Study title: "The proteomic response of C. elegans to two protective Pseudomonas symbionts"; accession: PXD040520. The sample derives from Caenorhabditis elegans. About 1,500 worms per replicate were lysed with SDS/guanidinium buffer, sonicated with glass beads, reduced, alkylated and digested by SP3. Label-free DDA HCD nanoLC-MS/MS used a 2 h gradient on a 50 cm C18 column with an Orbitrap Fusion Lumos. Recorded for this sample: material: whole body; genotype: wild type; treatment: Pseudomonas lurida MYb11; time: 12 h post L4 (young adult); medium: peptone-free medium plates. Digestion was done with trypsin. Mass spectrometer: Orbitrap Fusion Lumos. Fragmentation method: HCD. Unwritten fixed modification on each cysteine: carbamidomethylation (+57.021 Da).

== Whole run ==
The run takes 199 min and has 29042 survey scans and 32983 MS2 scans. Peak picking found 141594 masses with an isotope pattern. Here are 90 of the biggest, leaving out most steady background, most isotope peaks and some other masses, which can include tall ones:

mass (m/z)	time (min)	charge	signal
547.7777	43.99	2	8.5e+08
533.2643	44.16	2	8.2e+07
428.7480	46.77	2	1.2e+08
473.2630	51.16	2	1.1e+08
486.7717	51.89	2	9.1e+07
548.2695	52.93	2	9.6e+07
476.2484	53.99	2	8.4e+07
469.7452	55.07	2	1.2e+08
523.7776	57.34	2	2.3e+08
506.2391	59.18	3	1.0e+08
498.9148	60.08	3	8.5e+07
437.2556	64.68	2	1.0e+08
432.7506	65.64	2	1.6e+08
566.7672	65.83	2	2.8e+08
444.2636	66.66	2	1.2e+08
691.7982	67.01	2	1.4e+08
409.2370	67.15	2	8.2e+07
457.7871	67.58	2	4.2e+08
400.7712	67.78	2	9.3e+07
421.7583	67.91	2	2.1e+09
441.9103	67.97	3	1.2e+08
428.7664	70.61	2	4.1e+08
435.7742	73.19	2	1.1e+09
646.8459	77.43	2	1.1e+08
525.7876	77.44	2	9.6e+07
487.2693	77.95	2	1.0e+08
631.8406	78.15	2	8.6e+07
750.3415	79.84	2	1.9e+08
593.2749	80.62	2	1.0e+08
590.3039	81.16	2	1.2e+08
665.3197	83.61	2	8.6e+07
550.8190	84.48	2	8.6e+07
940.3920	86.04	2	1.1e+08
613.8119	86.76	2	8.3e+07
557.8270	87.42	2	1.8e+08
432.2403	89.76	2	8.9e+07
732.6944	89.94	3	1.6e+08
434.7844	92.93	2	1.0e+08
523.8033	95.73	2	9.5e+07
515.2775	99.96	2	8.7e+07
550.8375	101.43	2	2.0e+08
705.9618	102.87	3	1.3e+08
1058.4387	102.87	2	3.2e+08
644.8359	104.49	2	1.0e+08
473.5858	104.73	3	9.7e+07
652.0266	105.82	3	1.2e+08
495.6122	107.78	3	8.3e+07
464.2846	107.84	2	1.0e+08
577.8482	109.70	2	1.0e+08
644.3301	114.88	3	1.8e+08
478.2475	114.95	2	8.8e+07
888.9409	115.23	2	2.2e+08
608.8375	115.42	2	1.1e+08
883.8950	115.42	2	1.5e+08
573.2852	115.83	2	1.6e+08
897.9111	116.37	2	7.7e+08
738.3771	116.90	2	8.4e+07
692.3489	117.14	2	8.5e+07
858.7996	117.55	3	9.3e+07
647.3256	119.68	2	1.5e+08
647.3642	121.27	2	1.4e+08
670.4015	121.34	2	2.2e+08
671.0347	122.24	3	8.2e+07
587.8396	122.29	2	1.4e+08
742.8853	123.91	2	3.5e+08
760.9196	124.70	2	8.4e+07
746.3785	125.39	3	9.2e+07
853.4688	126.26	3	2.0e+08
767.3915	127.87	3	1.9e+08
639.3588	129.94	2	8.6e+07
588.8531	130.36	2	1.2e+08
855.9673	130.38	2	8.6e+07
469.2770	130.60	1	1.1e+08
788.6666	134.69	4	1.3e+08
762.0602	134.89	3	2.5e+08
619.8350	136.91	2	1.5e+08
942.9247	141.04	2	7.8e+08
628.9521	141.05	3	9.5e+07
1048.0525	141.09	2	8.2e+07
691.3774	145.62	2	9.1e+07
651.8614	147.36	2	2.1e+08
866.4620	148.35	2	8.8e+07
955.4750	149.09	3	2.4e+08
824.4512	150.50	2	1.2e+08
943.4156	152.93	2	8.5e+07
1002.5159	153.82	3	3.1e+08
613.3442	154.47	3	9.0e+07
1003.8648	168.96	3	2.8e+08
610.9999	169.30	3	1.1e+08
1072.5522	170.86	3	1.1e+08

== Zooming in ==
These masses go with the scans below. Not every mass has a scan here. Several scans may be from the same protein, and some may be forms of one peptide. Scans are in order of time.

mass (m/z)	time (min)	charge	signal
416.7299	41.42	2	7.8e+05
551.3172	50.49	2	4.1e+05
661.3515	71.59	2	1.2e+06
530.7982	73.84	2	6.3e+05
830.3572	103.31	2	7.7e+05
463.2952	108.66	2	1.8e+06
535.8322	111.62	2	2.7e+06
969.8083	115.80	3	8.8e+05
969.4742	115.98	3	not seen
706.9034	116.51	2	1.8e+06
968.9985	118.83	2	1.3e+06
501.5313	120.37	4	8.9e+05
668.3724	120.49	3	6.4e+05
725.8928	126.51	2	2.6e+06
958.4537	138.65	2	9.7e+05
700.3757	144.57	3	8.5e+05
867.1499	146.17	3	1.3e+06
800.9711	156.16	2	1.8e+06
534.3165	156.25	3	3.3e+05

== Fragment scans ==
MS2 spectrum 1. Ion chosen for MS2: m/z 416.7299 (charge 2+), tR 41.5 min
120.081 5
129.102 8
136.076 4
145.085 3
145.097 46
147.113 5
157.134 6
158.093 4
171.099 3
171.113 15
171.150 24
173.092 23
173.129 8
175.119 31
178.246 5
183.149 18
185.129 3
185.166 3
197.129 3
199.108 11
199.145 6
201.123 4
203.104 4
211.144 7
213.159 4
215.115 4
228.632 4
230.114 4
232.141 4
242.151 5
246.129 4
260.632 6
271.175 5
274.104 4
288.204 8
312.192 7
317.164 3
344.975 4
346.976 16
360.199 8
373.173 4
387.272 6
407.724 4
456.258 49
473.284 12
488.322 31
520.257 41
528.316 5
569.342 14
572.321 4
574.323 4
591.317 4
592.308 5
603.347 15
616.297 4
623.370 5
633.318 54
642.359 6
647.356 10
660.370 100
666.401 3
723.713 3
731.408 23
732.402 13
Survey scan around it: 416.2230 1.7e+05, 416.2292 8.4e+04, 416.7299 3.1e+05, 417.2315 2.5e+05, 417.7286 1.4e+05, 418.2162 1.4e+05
Peak assignments: 145.097 a2, 158.093 y1-NH3, 173.092 b2, 173.129 int TV-CO, 175.119 y1, 185.166 int VL-CO, 201.123 int TV, 213.159 int VL, 230.114 b3, 271.175 y2-NH3, 274.104 int GDT, 288.204 y2, 373.173 int GDTV, 387.272 y3, 407.724 p-H2O^2+, 488.322 y4, 603.347 y5, 642.359 y6-H2O, 660.370 y6, 731.408 y7
Suggested sequence: TAGDTVLR - 0.99
From: BIG2 domain-containing protein (npp-12, P91495)

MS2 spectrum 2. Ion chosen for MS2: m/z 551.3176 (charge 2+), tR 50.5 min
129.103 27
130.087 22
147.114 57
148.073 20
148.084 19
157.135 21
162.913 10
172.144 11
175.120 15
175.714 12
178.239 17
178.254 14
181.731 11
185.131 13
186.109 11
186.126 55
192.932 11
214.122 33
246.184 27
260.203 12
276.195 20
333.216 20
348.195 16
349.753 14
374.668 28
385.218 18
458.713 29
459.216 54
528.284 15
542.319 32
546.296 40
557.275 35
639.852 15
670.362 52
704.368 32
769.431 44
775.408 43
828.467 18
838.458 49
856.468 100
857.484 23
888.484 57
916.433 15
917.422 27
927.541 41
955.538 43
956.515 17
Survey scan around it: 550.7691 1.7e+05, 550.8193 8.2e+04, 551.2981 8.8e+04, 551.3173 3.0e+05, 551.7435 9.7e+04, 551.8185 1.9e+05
Peak assignments: 129.103 y1-H2O, 130.087 y1-NH3, 147.114 y1, 246.184 y2, 333.216 y3, 385.218 b7^2+, 542.319 p-H2O^2+, 557.275 b5, 670.362 b6, 769.431 b7, 828.467 a8, 838.458 b8-H2O, 856.468 b8, 927.541 a9, 955.538 b9
Suggested sequence: STRPDIVSVK - 0.98
From: BIG2 domain-containing protein (npp-12, P91495)

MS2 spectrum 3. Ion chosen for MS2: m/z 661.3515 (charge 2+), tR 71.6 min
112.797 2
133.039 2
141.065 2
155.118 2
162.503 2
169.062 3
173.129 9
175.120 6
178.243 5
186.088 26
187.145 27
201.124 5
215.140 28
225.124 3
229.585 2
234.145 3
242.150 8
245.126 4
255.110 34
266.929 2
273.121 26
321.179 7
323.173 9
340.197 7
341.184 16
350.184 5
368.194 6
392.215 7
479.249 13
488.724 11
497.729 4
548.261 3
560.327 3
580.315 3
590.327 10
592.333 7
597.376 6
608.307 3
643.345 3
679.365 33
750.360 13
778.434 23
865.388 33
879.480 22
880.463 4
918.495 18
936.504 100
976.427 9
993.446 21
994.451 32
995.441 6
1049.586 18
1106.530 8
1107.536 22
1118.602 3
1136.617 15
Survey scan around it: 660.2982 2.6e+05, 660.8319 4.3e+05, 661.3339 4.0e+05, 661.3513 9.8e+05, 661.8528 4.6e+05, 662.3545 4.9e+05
Peak assignments: 169.062 b2-NH3, 173.129 int SI-CO, 186.088 b2, 201.124 int SI, 234.145 y2, 245.126 a3, 255.110 b3-H2O, 273.121 b3, 321.179 y3, 368.194 b4-H2O, 392.215 y4, 479.249 y5, 592.333 y6, 643.345 b7, 679.365 y7, 778.434 y8, 879.480 y9, 918.495 y10-H2O, 936.504 y10, 1049.586 y11, 1118.602 y12-H2O, 1136.617 y12
Suggested sequence: ANSIGTVSLSASSK - 0.99
From: BIG2 domain-containing protein (npp-12, P91495)

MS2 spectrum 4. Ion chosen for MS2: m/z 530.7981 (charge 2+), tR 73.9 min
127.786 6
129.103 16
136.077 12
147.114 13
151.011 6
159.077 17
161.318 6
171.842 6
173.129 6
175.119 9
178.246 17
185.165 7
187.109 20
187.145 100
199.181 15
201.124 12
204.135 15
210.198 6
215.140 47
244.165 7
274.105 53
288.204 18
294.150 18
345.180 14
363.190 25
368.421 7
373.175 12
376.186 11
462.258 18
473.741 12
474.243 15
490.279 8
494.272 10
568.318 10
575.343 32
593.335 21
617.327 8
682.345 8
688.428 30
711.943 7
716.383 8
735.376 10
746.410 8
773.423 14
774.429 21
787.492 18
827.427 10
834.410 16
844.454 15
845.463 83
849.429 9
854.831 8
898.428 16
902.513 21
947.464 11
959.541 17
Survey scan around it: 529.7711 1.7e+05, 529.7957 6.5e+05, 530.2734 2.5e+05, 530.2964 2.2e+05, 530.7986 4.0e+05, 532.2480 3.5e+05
Peak assignments: 129.103 y1-H2O, 147.114 y1, 159.077 b2, 274.105 b3, 345.180 y3-H2O, 363.190 y3, 373.175 b4, 462.258 y4, 575.343 y5, 688.428 y6, 787.492 y7, 959.541 y9
Suggested sequence: TGDVIIVTDK - 0.99
From: Intersectin-1 (itsn-1, A0A0K3AS36)

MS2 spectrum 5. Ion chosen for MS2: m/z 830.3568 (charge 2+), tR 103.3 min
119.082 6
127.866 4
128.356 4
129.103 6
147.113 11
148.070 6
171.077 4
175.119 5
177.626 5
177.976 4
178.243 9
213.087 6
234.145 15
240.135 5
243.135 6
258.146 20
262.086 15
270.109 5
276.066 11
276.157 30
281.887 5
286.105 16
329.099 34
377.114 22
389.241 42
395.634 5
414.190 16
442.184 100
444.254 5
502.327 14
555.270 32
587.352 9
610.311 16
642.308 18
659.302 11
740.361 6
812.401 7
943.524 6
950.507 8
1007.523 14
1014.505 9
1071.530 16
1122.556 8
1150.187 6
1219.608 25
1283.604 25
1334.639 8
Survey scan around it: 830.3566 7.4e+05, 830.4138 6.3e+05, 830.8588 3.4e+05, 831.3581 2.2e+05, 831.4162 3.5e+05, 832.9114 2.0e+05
Peak assignments: none
Suggested sequence: no peptide assigned

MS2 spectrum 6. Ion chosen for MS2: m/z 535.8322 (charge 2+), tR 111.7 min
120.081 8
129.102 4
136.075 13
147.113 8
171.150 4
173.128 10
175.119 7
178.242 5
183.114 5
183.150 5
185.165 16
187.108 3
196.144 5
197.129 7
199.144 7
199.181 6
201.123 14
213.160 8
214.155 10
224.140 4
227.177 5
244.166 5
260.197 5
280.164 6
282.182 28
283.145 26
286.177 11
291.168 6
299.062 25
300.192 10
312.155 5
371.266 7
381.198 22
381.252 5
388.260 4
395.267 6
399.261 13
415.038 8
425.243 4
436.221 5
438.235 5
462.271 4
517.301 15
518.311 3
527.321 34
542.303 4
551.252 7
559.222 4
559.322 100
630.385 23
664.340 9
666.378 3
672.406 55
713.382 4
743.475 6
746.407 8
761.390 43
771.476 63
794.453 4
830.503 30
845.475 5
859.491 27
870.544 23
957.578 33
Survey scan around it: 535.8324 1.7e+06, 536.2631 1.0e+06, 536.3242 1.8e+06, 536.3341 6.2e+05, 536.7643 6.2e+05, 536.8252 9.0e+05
Peak assignments: 171.150 int VV-CO, 173.128 a2, 175.119 y1, 183.114 b2-H2O, 185.165 int VL-CO, 187.108 int SV, 199.144 int VV, 201.123 b2, 213.160 int VL, 280.164 y5^2+, 282.182 b3-H2O, 286.177 int SVV, 300.192 b3, 371.266 a4, 381.252 b4-H2O, 399.261 b4, 462.271 y4, 527.321 p-NH3^2+, 559.322 y5, 672.406 y6, 771.476 y7, 870.544 y8, 957.578 y9
Suggested sequence: ISVVLPSSLR - 0.99
From: BIG2 domain-containing protein (npp-12, P91495)

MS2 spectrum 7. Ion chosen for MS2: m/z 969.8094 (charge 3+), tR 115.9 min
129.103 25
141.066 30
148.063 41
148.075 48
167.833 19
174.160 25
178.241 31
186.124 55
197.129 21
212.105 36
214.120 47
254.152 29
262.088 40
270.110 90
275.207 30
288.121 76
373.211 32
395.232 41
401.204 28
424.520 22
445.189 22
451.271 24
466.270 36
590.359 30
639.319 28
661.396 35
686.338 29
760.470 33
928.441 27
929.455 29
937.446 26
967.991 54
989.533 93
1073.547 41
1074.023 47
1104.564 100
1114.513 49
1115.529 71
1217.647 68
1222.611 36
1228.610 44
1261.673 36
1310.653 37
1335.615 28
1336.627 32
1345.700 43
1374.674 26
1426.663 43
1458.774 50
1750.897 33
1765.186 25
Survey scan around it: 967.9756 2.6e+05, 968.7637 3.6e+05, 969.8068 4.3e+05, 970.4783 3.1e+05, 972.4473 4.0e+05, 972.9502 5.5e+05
Peak assignments: 129.103 y1-H2O, 141.066 b2-H2O, 186.124 int VN-CO, 212.105 int PN, 214.120 int VN, 262.088 int NM(+15.99), 270.110 b3-H2O, 275.207 y2, 288.121 b3, 373.211 y3-NH3, 401.204 b4, 590.359 y5, 661.396 y6, 760.470 y7, 967.991 y18^2+, 989.533 y10, 1073.547 y20^2+, 1104.564 y11, 1217.647 y12, 1345.700 y13, 1374.674 y25^2+, 1458.774 y14, 1750.897 y16
Suggested sequence: GTEIVNM(+15.99)PNPSYELQIDGGDVASLDKK with an M+1 precursor - 0.98
From: BIG2 domain-containing protein (npp-12, P91495)

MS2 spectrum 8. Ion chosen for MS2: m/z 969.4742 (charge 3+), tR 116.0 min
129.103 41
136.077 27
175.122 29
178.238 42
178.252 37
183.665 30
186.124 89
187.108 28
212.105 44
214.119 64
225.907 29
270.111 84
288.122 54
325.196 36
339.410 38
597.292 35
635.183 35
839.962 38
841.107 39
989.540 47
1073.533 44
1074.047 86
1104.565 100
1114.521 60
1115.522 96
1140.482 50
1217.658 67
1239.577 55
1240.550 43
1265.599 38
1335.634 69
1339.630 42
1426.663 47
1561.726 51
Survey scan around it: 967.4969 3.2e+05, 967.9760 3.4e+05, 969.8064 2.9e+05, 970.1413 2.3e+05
Peak assignments: 129.103 y1-H2O, 136.077 imm Y, 187.108 y3-NH3^2+, 270.111 b3-H2O, 288.122 b3, 597.292 b6-NH3, 989.540 y10, 1073.533 y20^2+, 1104.565 y11, 1217.658 y12, 1561.726 b14
Suggested sequence: GTEIVNM(+15.99)PNPSYELQIDGGDVASLDKK - 0.60; alternatively none of these - 0.40
From: BIG2 domain-containing protein (npp-12, P91495), if the peptide is right

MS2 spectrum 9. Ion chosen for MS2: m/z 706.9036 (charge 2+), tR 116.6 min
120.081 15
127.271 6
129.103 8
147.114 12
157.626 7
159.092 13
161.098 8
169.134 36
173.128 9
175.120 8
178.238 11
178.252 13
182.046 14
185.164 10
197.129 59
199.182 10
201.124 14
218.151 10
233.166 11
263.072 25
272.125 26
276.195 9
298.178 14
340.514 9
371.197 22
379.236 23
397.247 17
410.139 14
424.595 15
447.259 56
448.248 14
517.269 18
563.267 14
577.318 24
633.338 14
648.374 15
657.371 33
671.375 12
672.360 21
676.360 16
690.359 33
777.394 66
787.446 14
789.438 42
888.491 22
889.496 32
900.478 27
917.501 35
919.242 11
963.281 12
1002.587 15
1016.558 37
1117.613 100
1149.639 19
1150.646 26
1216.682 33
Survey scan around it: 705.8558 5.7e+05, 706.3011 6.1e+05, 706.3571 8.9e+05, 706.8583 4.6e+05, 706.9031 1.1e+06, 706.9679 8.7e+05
Peak assignments: 129.103 y1-H2O, 147.114 y1, 169.134 a2, 197.129 b2, 201.124 y2-NH3, 218.151 y2, 298.178 int PVT, 379.236 b4-H2O, 397.247 b4, 448.248 y4, 563.267 y5, 648.374 y12-H2O^2+, 657.371 y12^2+, 676.360 y6, 789.438 y7, 900.478 y8-NH3, 917.501 y8, 1016.558 y9, 1117.613 y10, 1216.682 y11
Suggested sequence: VPVTVQLLDETAK - 0.99
From: BIG2 domain-containing protein (npp-12, P91495)

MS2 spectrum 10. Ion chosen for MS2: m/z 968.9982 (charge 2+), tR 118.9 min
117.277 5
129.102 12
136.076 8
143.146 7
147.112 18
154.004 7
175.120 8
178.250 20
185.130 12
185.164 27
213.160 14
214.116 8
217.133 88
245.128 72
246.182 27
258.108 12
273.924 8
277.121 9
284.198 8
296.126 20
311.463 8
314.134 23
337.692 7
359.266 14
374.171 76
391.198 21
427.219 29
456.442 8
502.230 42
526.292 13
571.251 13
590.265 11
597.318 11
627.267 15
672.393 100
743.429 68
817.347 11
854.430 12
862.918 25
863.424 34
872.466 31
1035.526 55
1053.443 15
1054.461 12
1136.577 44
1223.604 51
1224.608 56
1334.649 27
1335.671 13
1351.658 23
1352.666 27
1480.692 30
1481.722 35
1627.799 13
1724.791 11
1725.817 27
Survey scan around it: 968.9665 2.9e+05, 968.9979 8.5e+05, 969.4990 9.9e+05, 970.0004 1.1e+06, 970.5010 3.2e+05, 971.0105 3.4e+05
Peak assignments: 129.102 y1-H2O, 136.076 imm Y, 147.112 y1, 185.164 a2, 213.160 b2, 217.133 int PF-CO, 245.128 int PF, 246.182 y2, 258.108 int EQ, 314.134 int PSE, 359.266 y3, 374.171 int PFE, 427.219 int PSEI, 502.230 int PFEQ, 672.393 y6, 743.429 y7, 862.918 y15^2+, 863.424 y15^2+ iso1, 872.466 y8, 1035.526 y9, 1136.577 y10, 1223.604 y11, 1224.608 y11 iso1, 1334.649 y12-NH3, 1351.658 y12, 1352.666 y12 iso1, 1480.692 y13, 1627.799 y14
Suggested sequence: IVPFEQSTYEAPSEIVK - 0.99
From: BIG2 domain-containing protein (npp-12, P91495)

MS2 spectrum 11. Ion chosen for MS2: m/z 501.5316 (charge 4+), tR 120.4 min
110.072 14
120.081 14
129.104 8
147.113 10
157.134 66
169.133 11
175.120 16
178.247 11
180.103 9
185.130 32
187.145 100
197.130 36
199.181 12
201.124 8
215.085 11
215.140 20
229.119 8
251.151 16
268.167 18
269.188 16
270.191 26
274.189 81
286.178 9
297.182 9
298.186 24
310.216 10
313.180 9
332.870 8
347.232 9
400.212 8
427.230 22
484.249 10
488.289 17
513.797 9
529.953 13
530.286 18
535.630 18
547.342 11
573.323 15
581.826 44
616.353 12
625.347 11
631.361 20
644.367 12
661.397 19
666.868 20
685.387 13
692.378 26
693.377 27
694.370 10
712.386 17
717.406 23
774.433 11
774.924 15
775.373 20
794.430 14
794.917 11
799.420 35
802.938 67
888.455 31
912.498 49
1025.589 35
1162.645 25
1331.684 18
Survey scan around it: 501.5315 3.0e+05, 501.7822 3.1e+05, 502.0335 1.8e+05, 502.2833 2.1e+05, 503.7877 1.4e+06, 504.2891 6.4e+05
Peak assignments: 110.072 imm H, 157.134 a2, 175.120 y1, 185.130 b2, 187.145 int LT-CO, 197.130 int LT-H2O, 201.124 int LS, 215.140 int LT, 251.151 int HL, 268.167 b3-H2O, 274.189 y2, 286.178 b3, 313.180 y5^2+, 400.212 y7^2+, 488.289 y4, 535.630 y15^3+, 573.323 y16^3+, 581.826 y10^2+, 625.347 y5, 631.361 y11^2+, 666.868 y12^2+, 694.370 y6-H2O, 712.386 y6, 717.406 y13^2+, 774.433 y14^2+, 794.430 y15-NH3^2+, 799.420 y7, 802.938 y15^2+, 912.498 y8, 1025.589 y9, 1162.645 y10
Suggested sequence: ALTIGNTAVHLLSSHVDVR - 0.99
From: BIG2 domain-containing protein (npp-12, P91495)

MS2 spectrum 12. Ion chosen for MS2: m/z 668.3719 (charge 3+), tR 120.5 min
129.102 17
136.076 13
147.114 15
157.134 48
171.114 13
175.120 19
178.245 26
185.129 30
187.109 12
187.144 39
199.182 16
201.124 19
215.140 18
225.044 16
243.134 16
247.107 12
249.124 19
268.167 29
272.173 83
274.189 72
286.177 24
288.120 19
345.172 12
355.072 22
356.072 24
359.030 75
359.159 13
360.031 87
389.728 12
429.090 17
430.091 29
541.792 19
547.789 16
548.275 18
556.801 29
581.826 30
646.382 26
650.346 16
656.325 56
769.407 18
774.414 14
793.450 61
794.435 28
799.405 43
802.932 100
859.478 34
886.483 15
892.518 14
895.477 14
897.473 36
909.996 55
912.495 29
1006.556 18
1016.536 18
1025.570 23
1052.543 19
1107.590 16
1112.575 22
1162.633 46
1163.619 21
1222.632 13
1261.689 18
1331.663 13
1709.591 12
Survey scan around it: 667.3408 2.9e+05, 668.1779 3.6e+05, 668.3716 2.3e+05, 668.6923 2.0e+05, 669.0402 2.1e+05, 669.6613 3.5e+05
Same neutral mass as scan 11, at another charge and at about the same time. Recurring here: that scan's y1, y2, y7, y8, y9, y10, y10^2+ and y15^2+.
Peak assignments: 157.134 a2, 175.120 y1, 185.129 b2, 268.167 b3-H2O, 274.189 y2, 286.177 b3, 581.826 y10^2+, 646.382 b13^2+, 774.414 y14^2+, 799.405 y7, 802.932 y15^2+, 859.478 y16^2+, 895.477 y8-NH3, 909.996 y17^2+, 912.495 y8, 1025.570 y9, 1162.633 y10, 1261.689 y11
Suggested sequence: ALTIGNTAVHLLSSHVDVR - 0.99
From: BIG2 domain-containing protein (npp-12, P91495)

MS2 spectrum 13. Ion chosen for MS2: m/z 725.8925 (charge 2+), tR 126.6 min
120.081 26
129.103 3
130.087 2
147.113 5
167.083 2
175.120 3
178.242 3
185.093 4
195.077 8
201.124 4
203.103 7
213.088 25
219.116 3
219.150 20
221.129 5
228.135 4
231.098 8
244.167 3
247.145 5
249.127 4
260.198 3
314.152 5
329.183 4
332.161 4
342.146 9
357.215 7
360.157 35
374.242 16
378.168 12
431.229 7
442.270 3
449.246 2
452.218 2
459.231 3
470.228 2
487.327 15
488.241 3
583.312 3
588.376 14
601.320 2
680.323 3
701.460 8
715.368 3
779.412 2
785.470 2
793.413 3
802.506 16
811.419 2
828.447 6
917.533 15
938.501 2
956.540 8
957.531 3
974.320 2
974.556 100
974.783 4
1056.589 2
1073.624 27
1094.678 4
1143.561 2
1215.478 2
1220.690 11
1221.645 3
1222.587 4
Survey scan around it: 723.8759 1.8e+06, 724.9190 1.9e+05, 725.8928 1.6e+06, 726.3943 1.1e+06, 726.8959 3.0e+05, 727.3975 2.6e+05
Peak assignments: 120.081 imm F, 129.103 y1-H2O, 130.087 y1-NH3, 147.113 y1, 203.103 a2, 213.088 b2-H2O, 219.150 int FV-CO, 221.129 int TF-CO, 228.135 int LN, 231.098 b2, 247.145 int FV, 249.127 int TF, 260.198 y2, 329.183 int TLN, 357.215 y3-NH3, 360.157 b3-H2O, 374.242 y3, 378.168 b3, 442.270 int LTLN, 459.231 b4-H2O, 487.327 y4, 588.376 y5, 701.460 y6, 802.506 y7, 917.533 y8, 956.540 y9-H2O, 957.531 y9-NH3, 974.556 y9, 1056.589 y10-NH3, 1073.624 y10, 1220.690 y11
Suggested sequence: ETFVGDTLTLNIK - 0.99
From: BIG2 domain-containing protein (npp-12, P91495)

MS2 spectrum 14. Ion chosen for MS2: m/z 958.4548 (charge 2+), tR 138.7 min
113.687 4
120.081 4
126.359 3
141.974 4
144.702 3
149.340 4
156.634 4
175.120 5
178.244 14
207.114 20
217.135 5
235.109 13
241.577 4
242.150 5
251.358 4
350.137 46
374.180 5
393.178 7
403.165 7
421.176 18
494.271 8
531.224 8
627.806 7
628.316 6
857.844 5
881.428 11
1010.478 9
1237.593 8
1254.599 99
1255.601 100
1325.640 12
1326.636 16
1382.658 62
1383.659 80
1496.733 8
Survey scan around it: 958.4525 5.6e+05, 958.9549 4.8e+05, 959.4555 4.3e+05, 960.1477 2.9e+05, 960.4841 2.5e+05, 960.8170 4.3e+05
Peak assignments: 120.081 imm F, 175.120 y1, 207.114 a2, 235.109 b2, 242.150 int AIG, 350.137 b3, 393.178 a4, 403.165 b4-H2O, 421.176 b4, 494.271 y4, 627.806 y10^2+, 881.428 y7, 1010.478 y8, 1254.599 y10, 1255.601 y10 iso1, 1325.640 y11, 1326.636 y11 iso1, 1382.658 y12, 1383.659 y12 iso1
Suggested sequence: SFDAIGAPFECQVAFTR - 0.99
From: BIG2 domain-containing protein (npp-12, P91495)

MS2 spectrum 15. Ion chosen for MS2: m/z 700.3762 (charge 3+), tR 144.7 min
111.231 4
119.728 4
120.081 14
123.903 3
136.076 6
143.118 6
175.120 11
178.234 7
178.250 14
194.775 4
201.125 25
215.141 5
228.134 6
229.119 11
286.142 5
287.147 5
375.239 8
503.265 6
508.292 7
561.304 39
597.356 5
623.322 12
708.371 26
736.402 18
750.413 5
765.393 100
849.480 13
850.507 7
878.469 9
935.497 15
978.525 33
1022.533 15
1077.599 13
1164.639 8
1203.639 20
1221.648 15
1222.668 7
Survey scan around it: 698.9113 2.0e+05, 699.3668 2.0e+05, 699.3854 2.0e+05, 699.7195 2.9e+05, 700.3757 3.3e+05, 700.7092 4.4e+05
Peak assignments: 120.081 imm F, 175.120 y1, 201.125 a2, 228.134 int GIG, 229.119 b2, 375.239 y3, 561.304 y5, 623.322 b6, 708.371 y6, 736.402 b7, 765.393 y7, 849.480 b8, 878.469 y8, 935.497 y9, 978.525 b9, 1022.533 y10, 1077.599 b10, 1164.639 b11, 1203.639 b12-H2O, 1221.648 b12
Suggested sequence: DIASVHILEVSGIGFGETVR - 0.99
From: BIG2 domain-containing protein (npp-12, P91495)

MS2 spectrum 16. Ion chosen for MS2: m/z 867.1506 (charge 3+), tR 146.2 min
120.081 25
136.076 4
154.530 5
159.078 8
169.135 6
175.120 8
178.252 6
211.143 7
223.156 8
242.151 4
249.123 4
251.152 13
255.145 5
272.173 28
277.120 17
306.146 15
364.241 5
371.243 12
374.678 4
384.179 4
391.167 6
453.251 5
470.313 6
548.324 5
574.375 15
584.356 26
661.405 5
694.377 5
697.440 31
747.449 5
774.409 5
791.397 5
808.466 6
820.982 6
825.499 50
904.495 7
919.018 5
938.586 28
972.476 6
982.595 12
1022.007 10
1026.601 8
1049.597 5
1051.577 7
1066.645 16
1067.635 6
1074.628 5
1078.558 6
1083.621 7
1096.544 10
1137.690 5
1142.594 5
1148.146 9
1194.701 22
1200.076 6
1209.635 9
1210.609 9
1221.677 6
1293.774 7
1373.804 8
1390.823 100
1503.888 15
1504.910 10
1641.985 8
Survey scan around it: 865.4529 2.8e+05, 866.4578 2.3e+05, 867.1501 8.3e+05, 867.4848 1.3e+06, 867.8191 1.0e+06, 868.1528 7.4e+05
Peak assignments: 120.081 imm F, 159.078 b2, 175.120 y1, 211.143 int PL, 223.156 int IH-CO, 242.151 int QI, 249.123 int FE-CO, 251.152 int IH, 255.145 y2-NH3, 272.173 y2, 277.120 int FE, 306.146 b3, 371.243 y3, 453.251 int PVGAQ, 470.313 y4, 574.375 int PLIHL, 584.356 y5, 694.377 b13-H2O^2+, 697.440 y6, 808.466 y7-NH3, 820.982 y15^2+, 825.499 y7, 938.586 y8, 982.595 y18^2+, 1066.645 y9, 1074.628 y20-NH3^2+, 1096.544 b10, 1137.690 y10, 1194.701 y11, 1209.635 b11, 1293.774 y12, 1373.804 y13-NH3, 1390.823 y13
Suggested sequence: SAFENSPLIHLPVGAQIQLNVVPR - 0.99
From: BIG2 domain-containing protein (npp-12, P91495)

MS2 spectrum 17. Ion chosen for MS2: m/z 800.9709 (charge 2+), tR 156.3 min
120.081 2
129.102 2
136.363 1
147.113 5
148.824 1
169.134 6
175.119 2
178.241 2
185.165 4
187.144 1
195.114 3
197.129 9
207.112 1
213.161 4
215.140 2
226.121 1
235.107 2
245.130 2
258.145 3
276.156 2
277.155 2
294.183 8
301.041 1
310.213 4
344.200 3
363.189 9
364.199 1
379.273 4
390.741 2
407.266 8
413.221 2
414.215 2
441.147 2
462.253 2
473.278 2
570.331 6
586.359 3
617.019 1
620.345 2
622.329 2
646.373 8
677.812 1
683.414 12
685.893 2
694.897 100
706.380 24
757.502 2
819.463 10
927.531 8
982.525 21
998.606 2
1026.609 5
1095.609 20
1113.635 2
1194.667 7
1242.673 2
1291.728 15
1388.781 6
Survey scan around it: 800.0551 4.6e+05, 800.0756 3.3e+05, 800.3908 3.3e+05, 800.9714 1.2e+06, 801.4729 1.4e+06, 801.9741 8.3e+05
Peak assignments: 120.081 imm F, 129.102 y1-H2O, 147.113 y1, 169.134 int VP-CO, 185.165 a2, 195.114 int PP, 197.129 int VP, 213.161 b2, 245.130 int PF, 258.145 y2-H2O, 276.156 y2, 277.155 int IY, 294.183 int VPP, 310.213 b3, 344.200 int PFV, 363.189 y3, 379.273 a4, 407.266 b4, 462.253 y4, 473.278 int PVIY, 570.331 int PPVIY, 586.359 int PVIYL, 646.373 y11^2+, 683.414 int PPVIYL, 685.893 y12-H2O^2+, 694.897 y12^2+, 706.380 y6, 819.463 y7, 982.525 y8, 1095.609 y9, 1291.728 y11, 1388.781 y12
Suggested sequence: IVPPVIYLPFVSEK - 0.99
From: BIG2 domain-containing protein (npp-12, P91495)

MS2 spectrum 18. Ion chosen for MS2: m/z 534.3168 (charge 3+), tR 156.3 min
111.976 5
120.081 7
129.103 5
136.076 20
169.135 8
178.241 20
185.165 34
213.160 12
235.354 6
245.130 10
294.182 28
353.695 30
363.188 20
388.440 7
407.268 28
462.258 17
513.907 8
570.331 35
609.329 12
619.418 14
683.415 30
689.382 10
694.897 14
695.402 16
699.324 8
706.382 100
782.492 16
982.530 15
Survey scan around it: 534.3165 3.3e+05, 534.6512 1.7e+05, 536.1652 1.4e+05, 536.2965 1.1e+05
The same neutral mass as scan 17, in a different charge state and at about the same time. Recurring here: that scan's b2, b4, y3, y4, y6, y8 and y12^2+.
Peak assignments: 120.081 imm F, 129.103 y1-H2O, 136.076 imm Y, 185.165 a2, 213.160 b2, 245.130 int PF, 294.182 int VPP, 353.695 y6^2+, 363.188 y3, 407.268 b4, 462.258 y4, 570.331 int PPVIY, 609.329 y5, 619.418 b6, 683.415 int PPVIYL, 694.897 y12^2+, 695.402 y12^2+ iso1, 706.382 y6, 782.492 b7, 982.530 y8
Suggested sequence: IVPPVIYLPFVSEK - 0.99
From: BIG2 domain-containing protein (npp-12, P91495)

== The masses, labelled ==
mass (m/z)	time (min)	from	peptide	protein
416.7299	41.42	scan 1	TAGDTVLR	npp-12
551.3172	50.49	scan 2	STRPDIVSVK	npp-12
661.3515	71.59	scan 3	ANSIGTVSLSASSK	npp-12
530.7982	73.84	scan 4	TGDVIIVTDK	itsn-1
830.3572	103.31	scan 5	no label	-
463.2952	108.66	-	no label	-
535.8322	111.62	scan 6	ISVVLPSSLR	npp-12
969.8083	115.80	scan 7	GTEIVNM(+15.99)PNPSYELQIDGGDVASLDKK with an M+1 precursor	npp-12
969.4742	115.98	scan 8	GTEIVNM(+15.99)PNPSYELQIDGGDVASLDKK (uncertain)	npp-12, if the peptide is right
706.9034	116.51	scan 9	VPVTVQLLDETAK	npp-12
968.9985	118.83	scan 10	IVPFEQSTYEAPSEIVK	npp-12
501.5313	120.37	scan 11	ALTIGNTAVHLLSSHVDVR	npp-12
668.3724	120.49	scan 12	ALTIGNTAVHLLSSHVDVR	npp-12
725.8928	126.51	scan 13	ETFVGDTLTLNIK	npp-12
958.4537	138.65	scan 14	SFDAIGAPFECQVAFTR	npp-12
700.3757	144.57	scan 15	DIASVHILEVSGIGFGETVR	npp-12
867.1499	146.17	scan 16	SAFENSPLIHLPVGAQIQLNVVPR	npp-12
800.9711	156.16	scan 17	IVPPVIYLPFVSEK	npp-12
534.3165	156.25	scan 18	IVPPVIYLPFVSEK	npp-12

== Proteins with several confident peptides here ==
- Scans 1, 2, 3, 6, 7, 9, 10, 11, 12, 13, 14, 15, 16, 17 and 18: 13 peptides of BIG2 domain-containing protein (npp-12, P91495). These scans cover residues 54-63, 174-190, 265-291, 297-315, 442-455, 511-543, 970-983, 1299-1322, 1363-1370, 1466-1475, 1523-1539 and 1713-1725 of its 1847 residues. Scan 8 may belong here too.